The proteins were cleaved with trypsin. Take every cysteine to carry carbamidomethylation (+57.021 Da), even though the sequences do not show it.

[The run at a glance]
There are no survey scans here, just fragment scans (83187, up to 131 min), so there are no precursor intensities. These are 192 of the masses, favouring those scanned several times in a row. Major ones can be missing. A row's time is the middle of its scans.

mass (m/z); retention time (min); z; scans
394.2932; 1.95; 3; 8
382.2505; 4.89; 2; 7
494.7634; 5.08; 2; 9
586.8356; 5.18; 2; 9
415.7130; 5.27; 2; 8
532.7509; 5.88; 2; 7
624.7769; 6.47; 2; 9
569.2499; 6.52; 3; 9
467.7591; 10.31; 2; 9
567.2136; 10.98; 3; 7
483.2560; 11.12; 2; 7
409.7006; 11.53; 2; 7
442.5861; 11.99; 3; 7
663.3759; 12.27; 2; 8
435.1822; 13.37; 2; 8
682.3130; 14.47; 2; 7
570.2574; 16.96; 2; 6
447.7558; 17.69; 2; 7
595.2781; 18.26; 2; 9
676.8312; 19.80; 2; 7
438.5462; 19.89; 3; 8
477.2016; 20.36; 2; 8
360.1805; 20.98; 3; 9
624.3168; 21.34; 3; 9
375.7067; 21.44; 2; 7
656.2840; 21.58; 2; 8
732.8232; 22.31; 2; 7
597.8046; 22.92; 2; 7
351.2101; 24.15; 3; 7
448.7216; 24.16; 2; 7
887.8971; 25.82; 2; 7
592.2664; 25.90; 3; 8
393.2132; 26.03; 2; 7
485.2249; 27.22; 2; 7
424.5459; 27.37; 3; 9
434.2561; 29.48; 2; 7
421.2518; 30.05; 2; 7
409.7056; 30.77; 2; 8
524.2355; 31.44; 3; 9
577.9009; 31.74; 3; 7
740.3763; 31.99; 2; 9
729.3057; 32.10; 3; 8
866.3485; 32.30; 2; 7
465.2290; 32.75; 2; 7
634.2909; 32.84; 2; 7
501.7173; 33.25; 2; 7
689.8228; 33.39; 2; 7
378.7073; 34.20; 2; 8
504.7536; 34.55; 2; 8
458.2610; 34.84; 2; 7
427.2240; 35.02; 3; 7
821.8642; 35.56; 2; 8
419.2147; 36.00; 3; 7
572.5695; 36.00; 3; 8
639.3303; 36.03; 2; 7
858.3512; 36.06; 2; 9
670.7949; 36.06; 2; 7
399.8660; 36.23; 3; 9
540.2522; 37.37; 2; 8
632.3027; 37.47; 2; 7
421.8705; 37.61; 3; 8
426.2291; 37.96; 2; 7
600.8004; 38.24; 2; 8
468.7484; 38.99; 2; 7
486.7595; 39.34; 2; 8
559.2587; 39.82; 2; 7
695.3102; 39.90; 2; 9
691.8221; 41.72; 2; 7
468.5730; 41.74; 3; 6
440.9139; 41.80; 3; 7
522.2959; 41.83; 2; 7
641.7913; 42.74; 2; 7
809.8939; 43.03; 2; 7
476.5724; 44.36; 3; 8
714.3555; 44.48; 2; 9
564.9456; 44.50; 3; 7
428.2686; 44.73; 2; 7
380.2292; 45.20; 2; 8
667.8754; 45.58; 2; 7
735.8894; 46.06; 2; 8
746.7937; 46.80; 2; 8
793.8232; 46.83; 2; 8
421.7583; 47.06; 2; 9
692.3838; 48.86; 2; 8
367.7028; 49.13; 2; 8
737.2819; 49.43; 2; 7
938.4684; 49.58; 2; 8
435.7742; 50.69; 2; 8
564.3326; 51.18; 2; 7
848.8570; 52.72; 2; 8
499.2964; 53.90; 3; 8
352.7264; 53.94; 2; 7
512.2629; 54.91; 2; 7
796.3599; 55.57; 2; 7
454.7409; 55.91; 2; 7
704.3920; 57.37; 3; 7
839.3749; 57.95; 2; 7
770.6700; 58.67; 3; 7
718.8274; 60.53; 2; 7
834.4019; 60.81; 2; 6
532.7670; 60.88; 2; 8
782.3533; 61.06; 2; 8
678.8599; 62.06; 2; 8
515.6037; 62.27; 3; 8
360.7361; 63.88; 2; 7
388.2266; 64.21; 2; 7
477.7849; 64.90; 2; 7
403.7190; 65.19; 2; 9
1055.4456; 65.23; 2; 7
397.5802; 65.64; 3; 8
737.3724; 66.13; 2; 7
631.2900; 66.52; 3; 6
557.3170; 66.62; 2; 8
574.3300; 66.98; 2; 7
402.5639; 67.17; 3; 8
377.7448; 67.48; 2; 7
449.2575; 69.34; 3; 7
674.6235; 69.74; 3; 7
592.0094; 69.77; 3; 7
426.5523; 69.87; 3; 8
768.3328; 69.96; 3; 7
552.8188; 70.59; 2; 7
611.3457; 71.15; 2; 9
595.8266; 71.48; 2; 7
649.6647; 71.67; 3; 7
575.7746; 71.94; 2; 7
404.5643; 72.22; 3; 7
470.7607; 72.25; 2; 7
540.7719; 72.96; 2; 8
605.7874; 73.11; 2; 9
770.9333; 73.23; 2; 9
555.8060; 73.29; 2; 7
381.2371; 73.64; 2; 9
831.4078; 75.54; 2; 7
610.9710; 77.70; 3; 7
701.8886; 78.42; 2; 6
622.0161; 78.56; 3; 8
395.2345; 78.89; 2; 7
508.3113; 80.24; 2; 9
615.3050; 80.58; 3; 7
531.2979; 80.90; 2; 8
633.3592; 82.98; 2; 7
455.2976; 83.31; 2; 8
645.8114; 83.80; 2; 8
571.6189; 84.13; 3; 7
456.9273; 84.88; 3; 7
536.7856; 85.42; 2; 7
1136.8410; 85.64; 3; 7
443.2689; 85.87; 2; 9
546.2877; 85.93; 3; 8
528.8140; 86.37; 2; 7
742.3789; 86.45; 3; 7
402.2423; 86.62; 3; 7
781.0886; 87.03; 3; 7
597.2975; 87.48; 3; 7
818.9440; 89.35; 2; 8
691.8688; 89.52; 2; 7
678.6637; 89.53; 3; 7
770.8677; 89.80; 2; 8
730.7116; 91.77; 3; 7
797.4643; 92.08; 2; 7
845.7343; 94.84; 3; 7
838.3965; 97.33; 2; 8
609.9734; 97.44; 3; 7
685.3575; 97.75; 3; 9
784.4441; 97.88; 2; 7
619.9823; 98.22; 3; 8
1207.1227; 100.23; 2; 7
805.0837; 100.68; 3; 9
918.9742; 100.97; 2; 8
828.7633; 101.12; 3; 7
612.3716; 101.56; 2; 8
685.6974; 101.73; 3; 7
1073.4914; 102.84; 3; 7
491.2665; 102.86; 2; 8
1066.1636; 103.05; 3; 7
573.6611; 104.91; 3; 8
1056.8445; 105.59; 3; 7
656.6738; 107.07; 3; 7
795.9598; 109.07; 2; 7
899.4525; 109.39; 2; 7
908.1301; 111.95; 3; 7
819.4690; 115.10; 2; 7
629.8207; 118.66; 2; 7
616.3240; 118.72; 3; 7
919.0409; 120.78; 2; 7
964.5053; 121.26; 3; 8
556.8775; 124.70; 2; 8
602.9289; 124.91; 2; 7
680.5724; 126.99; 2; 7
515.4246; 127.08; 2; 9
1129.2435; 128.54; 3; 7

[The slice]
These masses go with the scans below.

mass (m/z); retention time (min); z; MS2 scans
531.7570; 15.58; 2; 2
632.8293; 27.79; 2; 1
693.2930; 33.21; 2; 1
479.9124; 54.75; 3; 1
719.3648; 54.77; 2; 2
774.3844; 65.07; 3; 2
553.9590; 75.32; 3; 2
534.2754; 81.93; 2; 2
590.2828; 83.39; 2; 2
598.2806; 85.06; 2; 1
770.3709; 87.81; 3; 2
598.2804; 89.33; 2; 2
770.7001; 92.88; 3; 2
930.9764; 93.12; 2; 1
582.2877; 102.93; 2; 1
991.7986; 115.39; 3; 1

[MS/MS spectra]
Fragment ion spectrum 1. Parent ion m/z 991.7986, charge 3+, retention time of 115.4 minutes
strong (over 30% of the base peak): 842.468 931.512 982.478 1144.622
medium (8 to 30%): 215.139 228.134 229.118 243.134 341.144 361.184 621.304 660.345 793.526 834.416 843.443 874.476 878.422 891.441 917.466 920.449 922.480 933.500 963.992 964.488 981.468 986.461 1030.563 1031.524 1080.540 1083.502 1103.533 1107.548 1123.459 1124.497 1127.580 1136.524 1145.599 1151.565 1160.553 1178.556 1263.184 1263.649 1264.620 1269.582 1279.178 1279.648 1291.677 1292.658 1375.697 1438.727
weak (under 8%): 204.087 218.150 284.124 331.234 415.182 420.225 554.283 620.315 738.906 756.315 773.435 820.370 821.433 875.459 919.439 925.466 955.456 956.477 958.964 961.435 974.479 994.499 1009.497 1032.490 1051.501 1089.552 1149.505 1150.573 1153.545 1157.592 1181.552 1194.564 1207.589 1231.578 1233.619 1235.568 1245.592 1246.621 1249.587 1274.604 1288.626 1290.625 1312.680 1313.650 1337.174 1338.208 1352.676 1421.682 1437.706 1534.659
Candidate sequences:
- AIIDGEMDDYPENAFFNVGTIDDVIAK via the M+1 peak	highly likely
Fragment annotation: y9 931.512, y11 1144.622, b10 1123.459, y12 1291.677, internal PEN 341.144, y10 1030.563, y11-17 1127.580, y6 660.345, y8 874.476, internal FNV 361.184, y21-18^2+ 1178.556, b14 1534.659, y2 218.150, y3 331.234, internal IDGE 415.182, y17^2+ 925.466, y7 773.435

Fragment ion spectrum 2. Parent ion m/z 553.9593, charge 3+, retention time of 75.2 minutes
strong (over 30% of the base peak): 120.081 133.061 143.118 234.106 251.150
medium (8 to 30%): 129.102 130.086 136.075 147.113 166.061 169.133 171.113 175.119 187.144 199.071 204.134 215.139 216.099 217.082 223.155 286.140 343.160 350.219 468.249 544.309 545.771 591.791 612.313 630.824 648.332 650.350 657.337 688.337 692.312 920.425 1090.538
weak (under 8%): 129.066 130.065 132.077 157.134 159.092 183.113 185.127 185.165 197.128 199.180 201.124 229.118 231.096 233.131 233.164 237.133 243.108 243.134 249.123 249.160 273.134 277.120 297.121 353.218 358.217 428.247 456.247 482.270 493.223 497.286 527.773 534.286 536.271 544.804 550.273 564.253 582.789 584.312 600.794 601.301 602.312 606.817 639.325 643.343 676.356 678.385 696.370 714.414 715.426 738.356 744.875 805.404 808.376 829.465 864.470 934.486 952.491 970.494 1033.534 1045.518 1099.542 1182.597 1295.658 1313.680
Candidate sequences:
- IHVFDKETELTITN	almost certain
Fragment annotation: y1 133.061, b2 251.150, y2 234.106, immonium F 120.081, b3 350.219, y2-17 217.082, b11-18^2+ 648.332, b11^2+ 657.337, y2-18 216.099, b5 612.313, a2 223.155, b11 1313.680, b9^2+ 550.273, b10^2+ 606.817, b9 1099.542, b4 497.286, b11-18 1295.658, b8 970.494, b8-18 952.491

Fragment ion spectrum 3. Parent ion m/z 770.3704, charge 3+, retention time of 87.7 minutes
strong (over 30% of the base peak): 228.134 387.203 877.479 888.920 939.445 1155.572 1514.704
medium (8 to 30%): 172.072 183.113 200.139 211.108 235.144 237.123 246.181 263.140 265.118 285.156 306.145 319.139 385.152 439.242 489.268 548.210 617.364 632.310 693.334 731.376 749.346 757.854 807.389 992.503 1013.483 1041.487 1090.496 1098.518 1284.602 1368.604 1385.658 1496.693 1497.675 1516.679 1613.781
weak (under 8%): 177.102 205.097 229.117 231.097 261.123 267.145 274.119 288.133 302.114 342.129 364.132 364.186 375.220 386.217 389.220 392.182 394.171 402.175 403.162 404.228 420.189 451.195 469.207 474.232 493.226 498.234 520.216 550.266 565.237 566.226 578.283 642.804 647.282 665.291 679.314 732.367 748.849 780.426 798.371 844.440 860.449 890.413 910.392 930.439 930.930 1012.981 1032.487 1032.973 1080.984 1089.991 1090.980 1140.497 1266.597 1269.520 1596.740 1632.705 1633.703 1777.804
Candidate sequences:
- INGFTYVETEYDPYKNEVK	almost certain
Fragment annotation: y7 877.479, b2 228.134, y15^2+ 939.445, y12 1514.704, y9 1155.572, y14^2+ 888.920, b3 285.156, y11 1385.658, y13^2+ 807.389, y17^2+ 1041.487, y2 246.181, y12^2+ 757.854, y18^2+ 1098.518, internal TY 265.118, y8 992.503, b2-17 211.108, internal TY-28 237.123, y10 1284.602, y13 1613.781, y11^2+ 693.334, internal NGF 319.139, y4 489.268, y7^2+ 439.242, a2 200.139, y16^2+ 13C 1013.483, y5 617.364, internal YV-28 235.144, internal GFT 306.145, internal NG 172.072, y18-17^2+ 13C 1090.496, y12-17 1497.675, internal YV 263.140, internal PYKNEV 731.376, y12-18 1496.693, y12-17^2+ 749.346, internal PYK 389.220, y16^2+ 1012.981, internal TYV 364.186, y12-18^2+ 748.849, y15-17^2+ 930.930, y18-17^2+ 1089.991, b3-18 267.145, internal VE 229.117, internal TYVE 493.226, internal GFT-18 288.133, internal ET 231.097, y17-17^2+ 1032.973, internal GFTY 469.207, y9^2+ 578.283, b6-17 679.314, internal YVE 392.182, y15-18^2+ 930.439, y10^2+ 642.804, y6 780.426, y17-18^2+ 1032.487, y13-17 1596.740, internal GF-28 177.102, internal GF 205.097, internal PY 261.123, y7-17 860.449, internal NGFT 420.189, y3 375.220, y10-18 1266.597

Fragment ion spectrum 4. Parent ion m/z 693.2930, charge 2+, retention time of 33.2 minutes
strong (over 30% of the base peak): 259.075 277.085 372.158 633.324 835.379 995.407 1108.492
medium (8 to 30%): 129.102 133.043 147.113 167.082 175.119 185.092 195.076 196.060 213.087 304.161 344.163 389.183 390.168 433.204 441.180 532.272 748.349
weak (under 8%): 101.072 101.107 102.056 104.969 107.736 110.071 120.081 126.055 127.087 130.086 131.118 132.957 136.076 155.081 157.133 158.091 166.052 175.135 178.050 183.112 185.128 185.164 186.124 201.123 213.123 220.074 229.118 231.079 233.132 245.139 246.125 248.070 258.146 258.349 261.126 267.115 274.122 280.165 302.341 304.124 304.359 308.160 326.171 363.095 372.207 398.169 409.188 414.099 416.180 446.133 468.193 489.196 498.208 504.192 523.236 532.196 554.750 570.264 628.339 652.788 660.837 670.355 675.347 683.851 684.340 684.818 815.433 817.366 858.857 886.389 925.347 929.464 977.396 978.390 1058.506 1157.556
Candidate sequences: not identified
Seems to contain ions of: EM(ox)ICSDTVEER [z=2] - y1 175.119, b2 277.085, y2 304.161, b3 390.168, y3 433.204, y4 532.272, y5 633.324, y6 748.349, y7 835.379, y8 995.407, y9 1108.492

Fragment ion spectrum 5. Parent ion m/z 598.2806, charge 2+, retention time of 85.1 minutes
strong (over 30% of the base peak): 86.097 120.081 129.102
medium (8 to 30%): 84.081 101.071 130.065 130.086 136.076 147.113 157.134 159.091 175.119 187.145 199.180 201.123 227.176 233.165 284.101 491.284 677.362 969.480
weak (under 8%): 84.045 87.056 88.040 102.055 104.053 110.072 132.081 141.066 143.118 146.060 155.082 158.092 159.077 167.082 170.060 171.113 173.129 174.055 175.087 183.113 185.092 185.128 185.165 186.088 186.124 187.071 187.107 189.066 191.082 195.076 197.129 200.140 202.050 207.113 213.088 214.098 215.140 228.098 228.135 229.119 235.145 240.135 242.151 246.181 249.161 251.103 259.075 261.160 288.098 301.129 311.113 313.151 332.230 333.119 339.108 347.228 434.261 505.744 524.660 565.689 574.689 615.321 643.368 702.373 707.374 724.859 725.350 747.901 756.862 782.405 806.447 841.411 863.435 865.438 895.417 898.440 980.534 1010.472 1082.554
Candidate sequences:
- WNW(diox)WGSTVK	about even
- W(diox)NWWGSTVK	less likely
Same sequence; the site is what is uncertain.
Fragment annotation for the first candidate: y1-18 129.102, immonium W 159.091, y1 147.113, y5 491.284, y6 677.362, immonium K-17 84.081, y1-17 130.086, b2-17 284.101, y2 246.181, y3 347.228, immonium N 87.056, b2 301.129, y4 434.261

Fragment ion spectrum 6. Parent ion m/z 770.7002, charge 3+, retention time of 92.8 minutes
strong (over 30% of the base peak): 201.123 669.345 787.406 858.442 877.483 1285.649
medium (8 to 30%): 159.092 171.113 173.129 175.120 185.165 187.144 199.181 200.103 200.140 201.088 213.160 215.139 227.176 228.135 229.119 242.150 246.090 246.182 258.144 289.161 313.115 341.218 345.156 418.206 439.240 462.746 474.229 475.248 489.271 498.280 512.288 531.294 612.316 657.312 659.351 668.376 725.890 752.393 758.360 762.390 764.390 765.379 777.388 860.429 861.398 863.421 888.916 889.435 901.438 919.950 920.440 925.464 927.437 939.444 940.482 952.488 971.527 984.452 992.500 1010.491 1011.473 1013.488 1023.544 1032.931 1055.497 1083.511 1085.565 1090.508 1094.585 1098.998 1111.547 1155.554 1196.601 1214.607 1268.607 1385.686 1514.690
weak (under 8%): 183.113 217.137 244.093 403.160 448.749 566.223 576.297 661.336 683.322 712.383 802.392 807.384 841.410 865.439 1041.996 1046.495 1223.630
Relative to scan 3, this peptide measures about 0.99 Da heavier. Recurring here: that scan's y7^2+, y8, y9, y11, y12, y13^2+, y14^2+ and y15^2+. Moved by the same mass, divided by the ion's charge: that scan's b2 to 229.119, y18^2+ to 1098.998.
Candidate sequences:
- IN(deam)GFTYVETEYDPYKNEVK	highly likely
Fragment annotation: y7 877.483, a2 201.123, y18^2+ 1098.998, y8 992.500, y9 1155.554, y15^2+ 939.444, y11 1385.686, b2 229.119, y12 1514.690, y2 246.182, y18-17^2+ 1090.508, y14^2+ 888.916, y7^2+ 439.240, a3 258.144, y4 489.271, y13^2+ 807.384

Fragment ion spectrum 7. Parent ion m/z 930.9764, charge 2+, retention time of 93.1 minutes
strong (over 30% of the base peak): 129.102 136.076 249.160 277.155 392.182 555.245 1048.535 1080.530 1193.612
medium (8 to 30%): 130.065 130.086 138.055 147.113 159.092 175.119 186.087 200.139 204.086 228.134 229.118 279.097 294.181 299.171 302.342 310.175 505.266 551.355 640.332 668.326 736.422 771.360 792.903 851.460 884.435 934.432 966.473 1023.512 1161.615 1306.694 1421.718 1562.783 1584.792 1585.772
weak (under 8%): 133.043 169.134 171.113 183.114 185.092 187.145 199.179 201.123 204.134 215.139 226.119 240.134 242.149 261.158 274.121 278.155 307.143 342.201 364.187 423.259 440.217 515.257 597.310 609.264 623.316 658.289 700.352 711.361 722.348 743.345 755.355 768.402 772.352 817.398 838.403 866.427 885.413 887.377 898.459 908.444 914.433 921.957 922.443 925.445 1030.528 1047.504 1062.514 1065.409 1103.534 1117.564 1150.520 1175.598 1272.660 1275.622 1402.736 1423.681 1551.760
Candidate sequences:
- NAICLQLPIGKEDDFK	almost certain
Fragment annotation: y2-17 277.155, y1-18 129.102, y9 1048.535, y3-17 392.182, y1 147.113, b3 299.171, b2 186.087, y1-17 130.086, y10 1161.615, y13 1562.783, y2 294.181, y11-17 1272.660, y7 838.403, b6 700.352, y9-18 1030.528, immonium C(cam) 133.043

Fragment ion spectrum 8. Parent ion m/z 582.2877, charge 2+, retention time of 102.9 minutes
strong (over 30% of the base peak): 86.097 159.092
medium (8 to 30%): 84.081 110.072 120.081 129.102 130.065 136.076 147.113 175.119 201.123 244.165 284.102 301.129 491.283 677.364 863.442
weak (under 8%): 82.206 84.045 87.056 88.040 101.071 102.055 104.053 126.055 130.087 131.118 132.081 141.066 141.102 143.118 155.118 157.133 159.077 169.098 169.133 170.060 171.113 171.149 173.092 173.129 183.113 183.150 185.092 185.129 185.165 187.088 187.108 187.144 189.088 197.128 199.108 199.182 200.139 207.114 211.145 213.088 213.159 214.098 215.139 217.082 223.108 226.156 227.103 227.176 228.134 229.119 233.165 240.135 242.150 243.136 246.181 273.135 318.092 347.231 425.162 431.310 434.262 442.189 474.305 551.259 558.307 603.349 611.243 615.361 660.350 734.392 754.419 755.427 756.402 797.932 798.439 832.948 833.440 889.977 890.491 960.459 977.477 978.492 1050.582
Candidate sequences:
- WNWWGSTVK	almost certain
Fragment annotation: immonium W 159.092, y1-18 129.102, y1 147.113, y5 491.283, y6 677.364, b2-17 284.102, immonium K-17 84.081, y7 863.442, b2 301.129, y1-17 130.087, y8 977.477, immonium N 87.056, y2 246.181, y3 347.231, y8-17 960.459, y4 434.262, a2 273.135

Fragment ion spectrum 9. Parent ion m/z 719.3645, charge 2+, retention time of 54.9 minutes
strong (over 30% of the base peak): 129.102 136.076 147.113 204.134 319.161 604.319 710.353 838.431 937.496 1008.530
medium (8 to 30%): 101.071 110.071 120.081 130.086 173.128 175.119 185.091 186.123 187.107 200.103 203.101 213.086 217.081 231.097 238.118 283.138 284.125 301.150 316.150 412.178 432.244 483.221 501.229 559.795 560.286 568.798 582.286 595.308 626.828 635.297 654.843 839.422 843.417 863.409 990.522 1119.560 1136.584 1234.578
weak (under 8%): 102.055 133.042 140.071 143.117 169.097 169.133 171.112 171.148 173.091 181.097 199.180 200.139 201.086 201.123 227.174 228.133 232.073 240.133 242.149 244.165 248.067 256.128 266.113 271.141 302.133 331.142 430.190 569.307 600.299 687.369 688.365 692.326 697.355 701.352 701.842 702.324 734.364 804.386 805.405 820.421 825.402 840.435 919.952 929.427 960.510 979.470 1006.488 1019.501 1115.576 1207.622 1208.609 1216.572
Candidate sequences:
- ETAQAVKDYLDGK	almost certain
Fragment annotation: y2 204.134, y1-18 129.102, p-18^2+ 710.353, y3 319.161, y9 1008.530, y7 838.431, y1 147.113, immonium Y 136.076, y8 937.496, y11^2+ 604.319, b2-18 213.086, y5 595.308, y3-18 301.150, internal AQ 200.103, b3-18 284.125, b5-18 483.221, y12^2+ 654.843, y1-17 130.086, b4-18 412.178, b11 1234.578, b10 1119.560, y2-18 186.123, b2 231.097, y10-18^2+ 559.795, b10^2+ 560.286, b5 501.229, immonium Q 101.071, b6-18 582.286, y2-17 187.107, b8 843.417, y4 432.244, a2 203.101, y9-18 990.522, y10 1136.584, y10^2+ 568.798, internal AV 171.112, internal TA 173.091, y11 1207.622, b11-18 1216.572, b6 600.299, b4 430.190, internal AQA 271.141, b9 1006.488, b8-18 825.402, y7-18 820.421, internal AV-28 143.117, b3 302.133, a1 102.055, y6-18 692.326

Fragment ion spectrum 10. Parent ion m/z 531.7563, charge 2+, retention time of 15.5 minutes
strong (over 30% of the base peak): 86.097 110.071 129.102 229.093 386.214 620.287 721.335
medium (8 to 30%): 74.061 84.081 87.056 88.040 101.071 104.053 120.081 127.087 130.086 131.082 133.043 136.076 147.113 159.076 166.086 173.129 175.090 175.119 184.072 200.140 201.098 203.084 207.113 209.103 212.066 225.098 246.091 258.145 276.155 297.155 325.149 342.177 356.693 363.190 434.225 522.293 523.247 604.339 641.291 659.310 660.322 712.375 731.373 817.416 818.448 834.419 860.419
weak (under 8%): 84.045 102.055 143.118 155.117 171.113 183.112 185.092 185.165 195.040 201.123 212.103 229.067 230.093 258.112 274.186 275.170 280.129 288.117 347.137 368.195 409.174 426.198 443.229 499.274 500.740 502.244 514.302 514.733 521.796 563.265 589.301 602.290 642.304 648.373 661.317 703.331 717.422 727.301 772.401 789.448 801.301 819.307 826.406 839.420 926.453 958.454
Candidate sequences:
- NNITGEASEK	almost certain
Fragment annotation: b2 229.093, immonium L/I 86.097, y7 721.335, y1-18 129.102, y6 620.287, y1 147.113, b2-17 212.066, y8 834.419, immonium K-17 84.081, b3 342.177, a1 87.056, p-17^2+ 523.247, y4 434.225, y1-17 130.086, a2 201.098, y3 363.190, internal TG 159.076, immonium T 74.061, y2-18 258.145, b3-17 325.149, y2 276.155, internal TG-28 131.082, b4-17 426.198, immonium E 102.055, immonium E-18 84.045, internal TGE 288.117, y5 563.265, y7-18 703.331, b4 443.229

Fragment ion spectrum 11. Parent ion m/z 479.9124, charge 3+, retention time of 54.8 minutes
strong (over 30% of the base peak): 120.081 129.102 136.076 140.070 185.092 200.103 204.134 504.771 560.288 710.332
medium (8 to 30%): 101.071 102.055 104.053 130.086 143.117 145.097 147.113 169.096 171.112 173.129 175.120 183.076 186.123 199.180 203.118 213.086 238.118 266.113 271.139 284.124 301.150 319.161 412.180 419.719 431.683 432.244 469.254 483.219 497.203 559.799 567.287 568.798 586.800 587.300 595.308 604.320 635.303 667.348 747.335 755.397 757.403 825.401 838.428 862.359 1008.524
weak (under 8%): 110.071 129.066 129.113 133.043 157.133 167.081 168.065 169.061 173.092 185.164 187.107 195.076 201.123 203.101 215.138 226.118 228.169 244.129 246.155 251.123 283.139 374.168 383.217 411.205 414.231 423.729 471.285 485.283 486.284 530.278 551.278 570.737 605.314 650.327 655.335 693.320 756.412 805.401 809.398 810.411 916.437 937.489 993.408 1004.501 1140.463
The same neutral mass as scan 9, at another charge and at about the same time. Shared peaks include that scan's y3, y4, y5, y7, y8, y9, y10^2+ and y11^2+.
Candidate sequences:
- ETAQAVKDYLDGK	almost certain
Fragment annotation: y1-18 129.102, y2 204.134, b10^2+ 560.288, immonium Y 136.076, y6 710.332, internal AQ 200.103, y9^2+ 504.771, y7^2+ 419.719, y3 319.161, y7 838.428, y1 147.113, y3-18 301.150, internal AV-28 143.117, immonium Q 101.071, b4-18 412.180, y5 595.308, y11^2+ 604.320, y2-18 186.123, y4 432.244, a1 102.055, y1-17 130.086, y8^2+ 469.254, b2-18 213.086, y10-18^2+ 559.799, b5-18 483.219, internal TA-28 145.097, internal AV 171.112, y9 1008.524, b8-18 825.401, internal AQA 271.139, b3-18 284.124, y10^2+ 568.798, y7-17^2+ 411.205, a2 203.101, y2-17 187.107, internal KD 244.129, y8 937.489, internal TA 173.092, y4-18 414.231, internal VK 228.169, b10-18^2+ 551.278

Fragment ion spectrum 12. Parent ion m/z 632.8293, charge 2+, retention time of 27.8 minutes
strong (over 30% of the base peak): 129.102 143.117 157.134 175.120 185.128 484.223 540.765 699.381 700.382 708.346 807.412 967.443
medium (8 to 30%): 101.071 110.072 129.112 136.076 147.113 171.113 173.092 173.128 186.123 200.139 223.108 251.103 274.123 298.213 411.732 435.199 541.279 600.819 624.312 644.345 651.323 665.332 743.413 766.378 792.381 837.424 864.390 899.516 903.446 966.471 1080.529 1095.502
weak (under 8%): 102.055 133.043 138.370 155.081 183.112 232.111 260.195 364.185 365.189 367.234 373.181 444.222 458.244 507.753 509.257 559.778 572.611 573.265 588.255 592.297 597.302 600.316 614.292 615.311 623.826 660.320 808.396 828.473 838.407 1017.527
Candidate sequences:
- AIICVGGGSM(ox)KR	almost certain
Fragment annotation: y7 708.346, b2 185.128, a2 157.134, y1 175.120, y10^2+ 540.765, y8 807.412, y9^2+ 484.223, y9 967.443, y7-64 644.345, b3 298.213, y6 651.323, p-17^2+ 624.312, y8-64 743.413, y9-64 903.446, immonium R 129.112, y10 1080.529, immonium C(cam) 133.043, b4 458.244, p-18^2+ 623.826

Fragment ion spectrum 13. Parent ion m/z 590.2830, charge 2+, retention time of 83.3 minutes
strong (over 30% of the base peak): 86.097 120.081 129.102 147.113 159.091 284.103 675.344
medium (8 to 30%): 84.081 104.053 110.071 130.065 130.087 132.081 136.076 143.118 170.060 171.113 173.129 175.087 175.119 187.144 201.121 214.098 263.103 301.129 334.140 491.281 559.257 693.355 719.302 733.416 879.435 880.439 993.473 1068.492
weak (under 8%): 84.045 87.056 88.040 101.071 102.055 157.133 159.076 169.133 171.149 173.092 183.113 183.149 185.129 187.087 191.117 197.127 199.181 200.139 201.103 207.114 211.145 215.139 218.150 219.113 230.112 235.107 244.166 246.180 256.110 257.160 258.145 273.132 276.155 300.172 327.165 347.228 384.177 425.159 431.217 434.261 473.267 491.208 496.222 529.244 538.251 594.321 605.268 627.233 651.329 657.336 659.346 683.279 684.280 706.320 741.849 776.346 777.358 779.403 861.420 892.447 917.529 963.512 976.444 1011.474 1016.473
Against scan 8, the neutral mass is about 15.99 Da heavier. The peaks in common include that scan's b2, y1, y2, y3, y4 and y5. Moved by the same mass: scan 8's y6 to 693.355, y7 to 879.435, y8 to 993.473.
Candidate sequences:
- WNWW(ox)GSTVK	more likely than not
- WNW(ox)WGSTVK	less likely
Same sequence; the site is what is uncertain.
Fragment annotation for the first candidate: immonium W 159.091, b2-17 284.103, y6-18 675.344, y1-18 129.102, y1 147.113, b2 301.129, y5 491.281, y7 879.435, immonium K-17 84.081, y1-17 130.087, y8 993.473, y6 693.355, y7-18 861.420, y2 246.180, y3 347.228, a2 273.132, immonium N 87.056, y4 434.261, y7-18^2+ 431.217, y5-18 473.267, y8-17 976.444

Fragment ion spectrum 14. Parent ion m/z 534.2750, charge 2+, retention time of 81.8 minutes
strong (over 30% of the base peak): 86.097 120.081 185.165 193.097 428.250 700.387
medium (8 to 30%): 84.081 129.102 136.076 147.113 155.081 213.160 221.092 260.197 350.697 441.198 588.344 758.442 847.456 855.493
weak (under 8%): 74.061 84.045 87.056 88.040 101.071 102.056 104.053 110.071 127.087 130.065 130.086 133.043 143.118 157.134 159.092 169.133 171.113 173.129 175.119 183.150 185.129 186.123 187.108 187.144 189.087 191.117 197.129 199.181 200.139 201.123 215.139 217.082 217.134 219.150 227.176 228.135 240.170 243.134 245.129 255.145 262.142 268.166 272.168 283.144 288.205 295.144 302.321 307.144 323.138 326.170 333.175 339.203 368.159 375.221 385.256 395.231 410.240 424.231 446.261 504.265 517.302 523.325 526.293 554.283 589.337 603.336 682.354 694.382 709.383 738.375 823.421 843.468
Candidate sequences:
- GYFPVEDLK	almost certain
Fragment annotation: immonium F 120.081, immonium L/I 86.097, y6 700.387, a2 193.097, b2 221.092, immonium Y 136.076, y1-18 129.102, internal PVED 441.198, y6^2+ 350.697, y2 260.197, y1 147.113, y7 847.456, immonium K-17 84.081, internal PV 197.129, internal PV-28 169.133, y5 603.336, y4 504.265, y7^2+ 424.231, y1-17 130.086, internal PVEDL 554.283, internal PVE 326.170, y3 375.221, immonium E 102.056, internal FP-28 217.134, immonium E-18 84.045, internal FP 245.129, b3 368.159, immonium D 88.040

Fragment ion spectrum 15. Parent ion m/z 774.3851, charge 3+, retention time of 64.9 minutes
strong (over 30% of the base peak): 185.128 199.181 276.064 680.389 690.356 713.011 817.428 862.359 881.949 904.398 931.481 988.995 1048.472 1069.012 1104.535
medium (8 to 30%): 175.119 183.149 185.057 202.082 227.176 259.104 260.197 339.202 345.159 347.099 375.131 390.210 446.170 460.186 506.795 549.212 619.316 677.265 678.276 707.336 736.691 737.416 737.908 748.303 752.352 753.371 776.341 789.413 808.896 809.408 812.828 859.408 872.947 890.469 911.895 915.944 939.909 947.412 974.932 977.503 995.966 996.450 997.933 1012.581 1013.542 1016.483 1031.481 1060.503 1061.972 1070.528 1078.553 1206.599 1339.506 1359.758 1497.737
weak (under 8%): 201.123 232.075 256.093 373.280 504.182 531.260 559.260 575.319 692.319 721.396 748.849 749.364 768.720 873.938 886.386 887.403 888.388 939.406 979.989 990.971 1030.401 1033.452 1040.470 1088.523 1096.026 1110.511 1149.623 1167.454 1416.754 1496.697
Candidate sequences:
- IACDVECNPLHGPRAEELIK	almost certain
Fragment annotation: y15^2+ 881.949, y17^2+ 988.995, y18^2+ 1069.012, y14^2+ 817.428, y16^2+ 931.481, y18^3+ 713.011, y19^2+ 1104.535, internal CD 276.064, y12^2+ 680.389, b2 185.128, internal LI-28 199.181, y19^3+ 736.691, b18^2+ 1031.481, y9 1012.581, y13^2+ 737.416, b4 460.186, b3 345.159, y15-18^2+ 872.947, internal ACD 347.099, y9^2+ 506.795, internal CDV 375.131, b17^2+ 974.932, y18-17^2+ 1060.503, y2 260.197, internal LI 227.176, y12 1359.758, internal ACDV 446.170, a5 531.260, y19-17^2+ 1096.026, y10 1149.623, y10^2+ 575.319, internal AC 232.075, y3 373.280, y17-18^2+ 979.989, b5 559.260, p-17^3+ 768.720

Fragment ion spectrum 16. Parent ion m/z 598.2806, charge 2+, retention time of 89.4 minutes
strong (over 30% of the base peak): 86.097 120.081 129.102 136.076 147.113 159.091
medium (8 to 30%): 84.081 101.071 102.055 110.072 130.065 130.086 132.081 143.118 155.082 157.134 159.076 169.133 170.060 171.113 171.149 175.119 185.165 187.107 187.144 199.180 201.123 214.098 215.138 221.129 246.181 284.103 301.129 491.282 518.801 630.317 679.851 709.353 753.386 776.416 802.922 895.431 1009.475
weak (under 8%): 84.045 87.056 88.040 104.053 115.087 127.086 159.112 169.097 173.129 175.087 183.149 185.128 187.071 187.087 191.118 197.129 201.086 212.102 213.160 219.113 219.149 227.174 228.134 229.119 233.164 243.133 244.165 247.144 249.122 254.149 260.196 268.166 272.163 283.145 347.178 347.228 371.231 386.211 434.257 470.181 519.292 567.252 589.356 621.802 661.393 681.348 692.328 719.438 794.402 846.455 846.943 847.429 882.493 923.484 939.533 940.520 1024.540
Against scan 8, the neutral mass is about 31.99 Da heavier. Recurring here: that scan's b2, y1, y2, y3, y4 and y5. Shifted by that mass: that scan's y6 to 709.353, y7 to 895.431, y8 to 1009.475.
Candidate sequences:
- WNWW(diox)GSTVK	highly likely
Fragment annotation: immonium W 159.091, y1-18 129.102, y1 147.113, immonium K-17 84.081, b2-17 284.103, y1-17 130.086, y7 895.431, y5 491.282, y6 709.353, b2 301.129, y8 1009.475, y2 246.181, y3 347.228, immonium N 87.056, y4 434.257, y6-17 692.328, b3-17 470.181

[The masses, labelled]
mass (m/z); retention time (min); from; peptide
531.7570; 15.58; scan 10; NNITGEASEK
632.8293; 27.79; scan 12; AIICVGGGSM(ox)KR
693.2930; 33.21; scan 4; no label
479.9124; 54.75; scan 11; ETAQAVKDYLDGK
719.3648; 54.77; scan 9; ETAQAVKDYLDGK
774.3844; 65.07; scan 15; IACDVECNPLHGPRAEELIK
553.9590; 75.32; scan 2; IHVFDKETELTITN
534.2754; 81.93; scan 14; GYFPVEDLK
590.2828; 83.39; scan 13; WNWW(ox)GSTVK (site uncertain)
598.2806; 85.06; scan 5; WNW(diox)WGSTVK (site uncertain)
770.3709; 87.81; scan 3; INGFTYVETEYDPYKNEVK
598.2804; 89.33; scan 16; WNWW(diox)GSTVK
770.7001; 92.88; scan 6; IN(deam)GFTYVETEYDPYKNEVK
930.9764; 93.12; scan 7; NAICLQLPIGKEDDFK
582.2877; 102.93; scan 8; WNWWGSTVK
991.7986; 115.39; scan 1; AIIDGEMDDYPENAFFNVGTIDDVIAK via the M+1 peak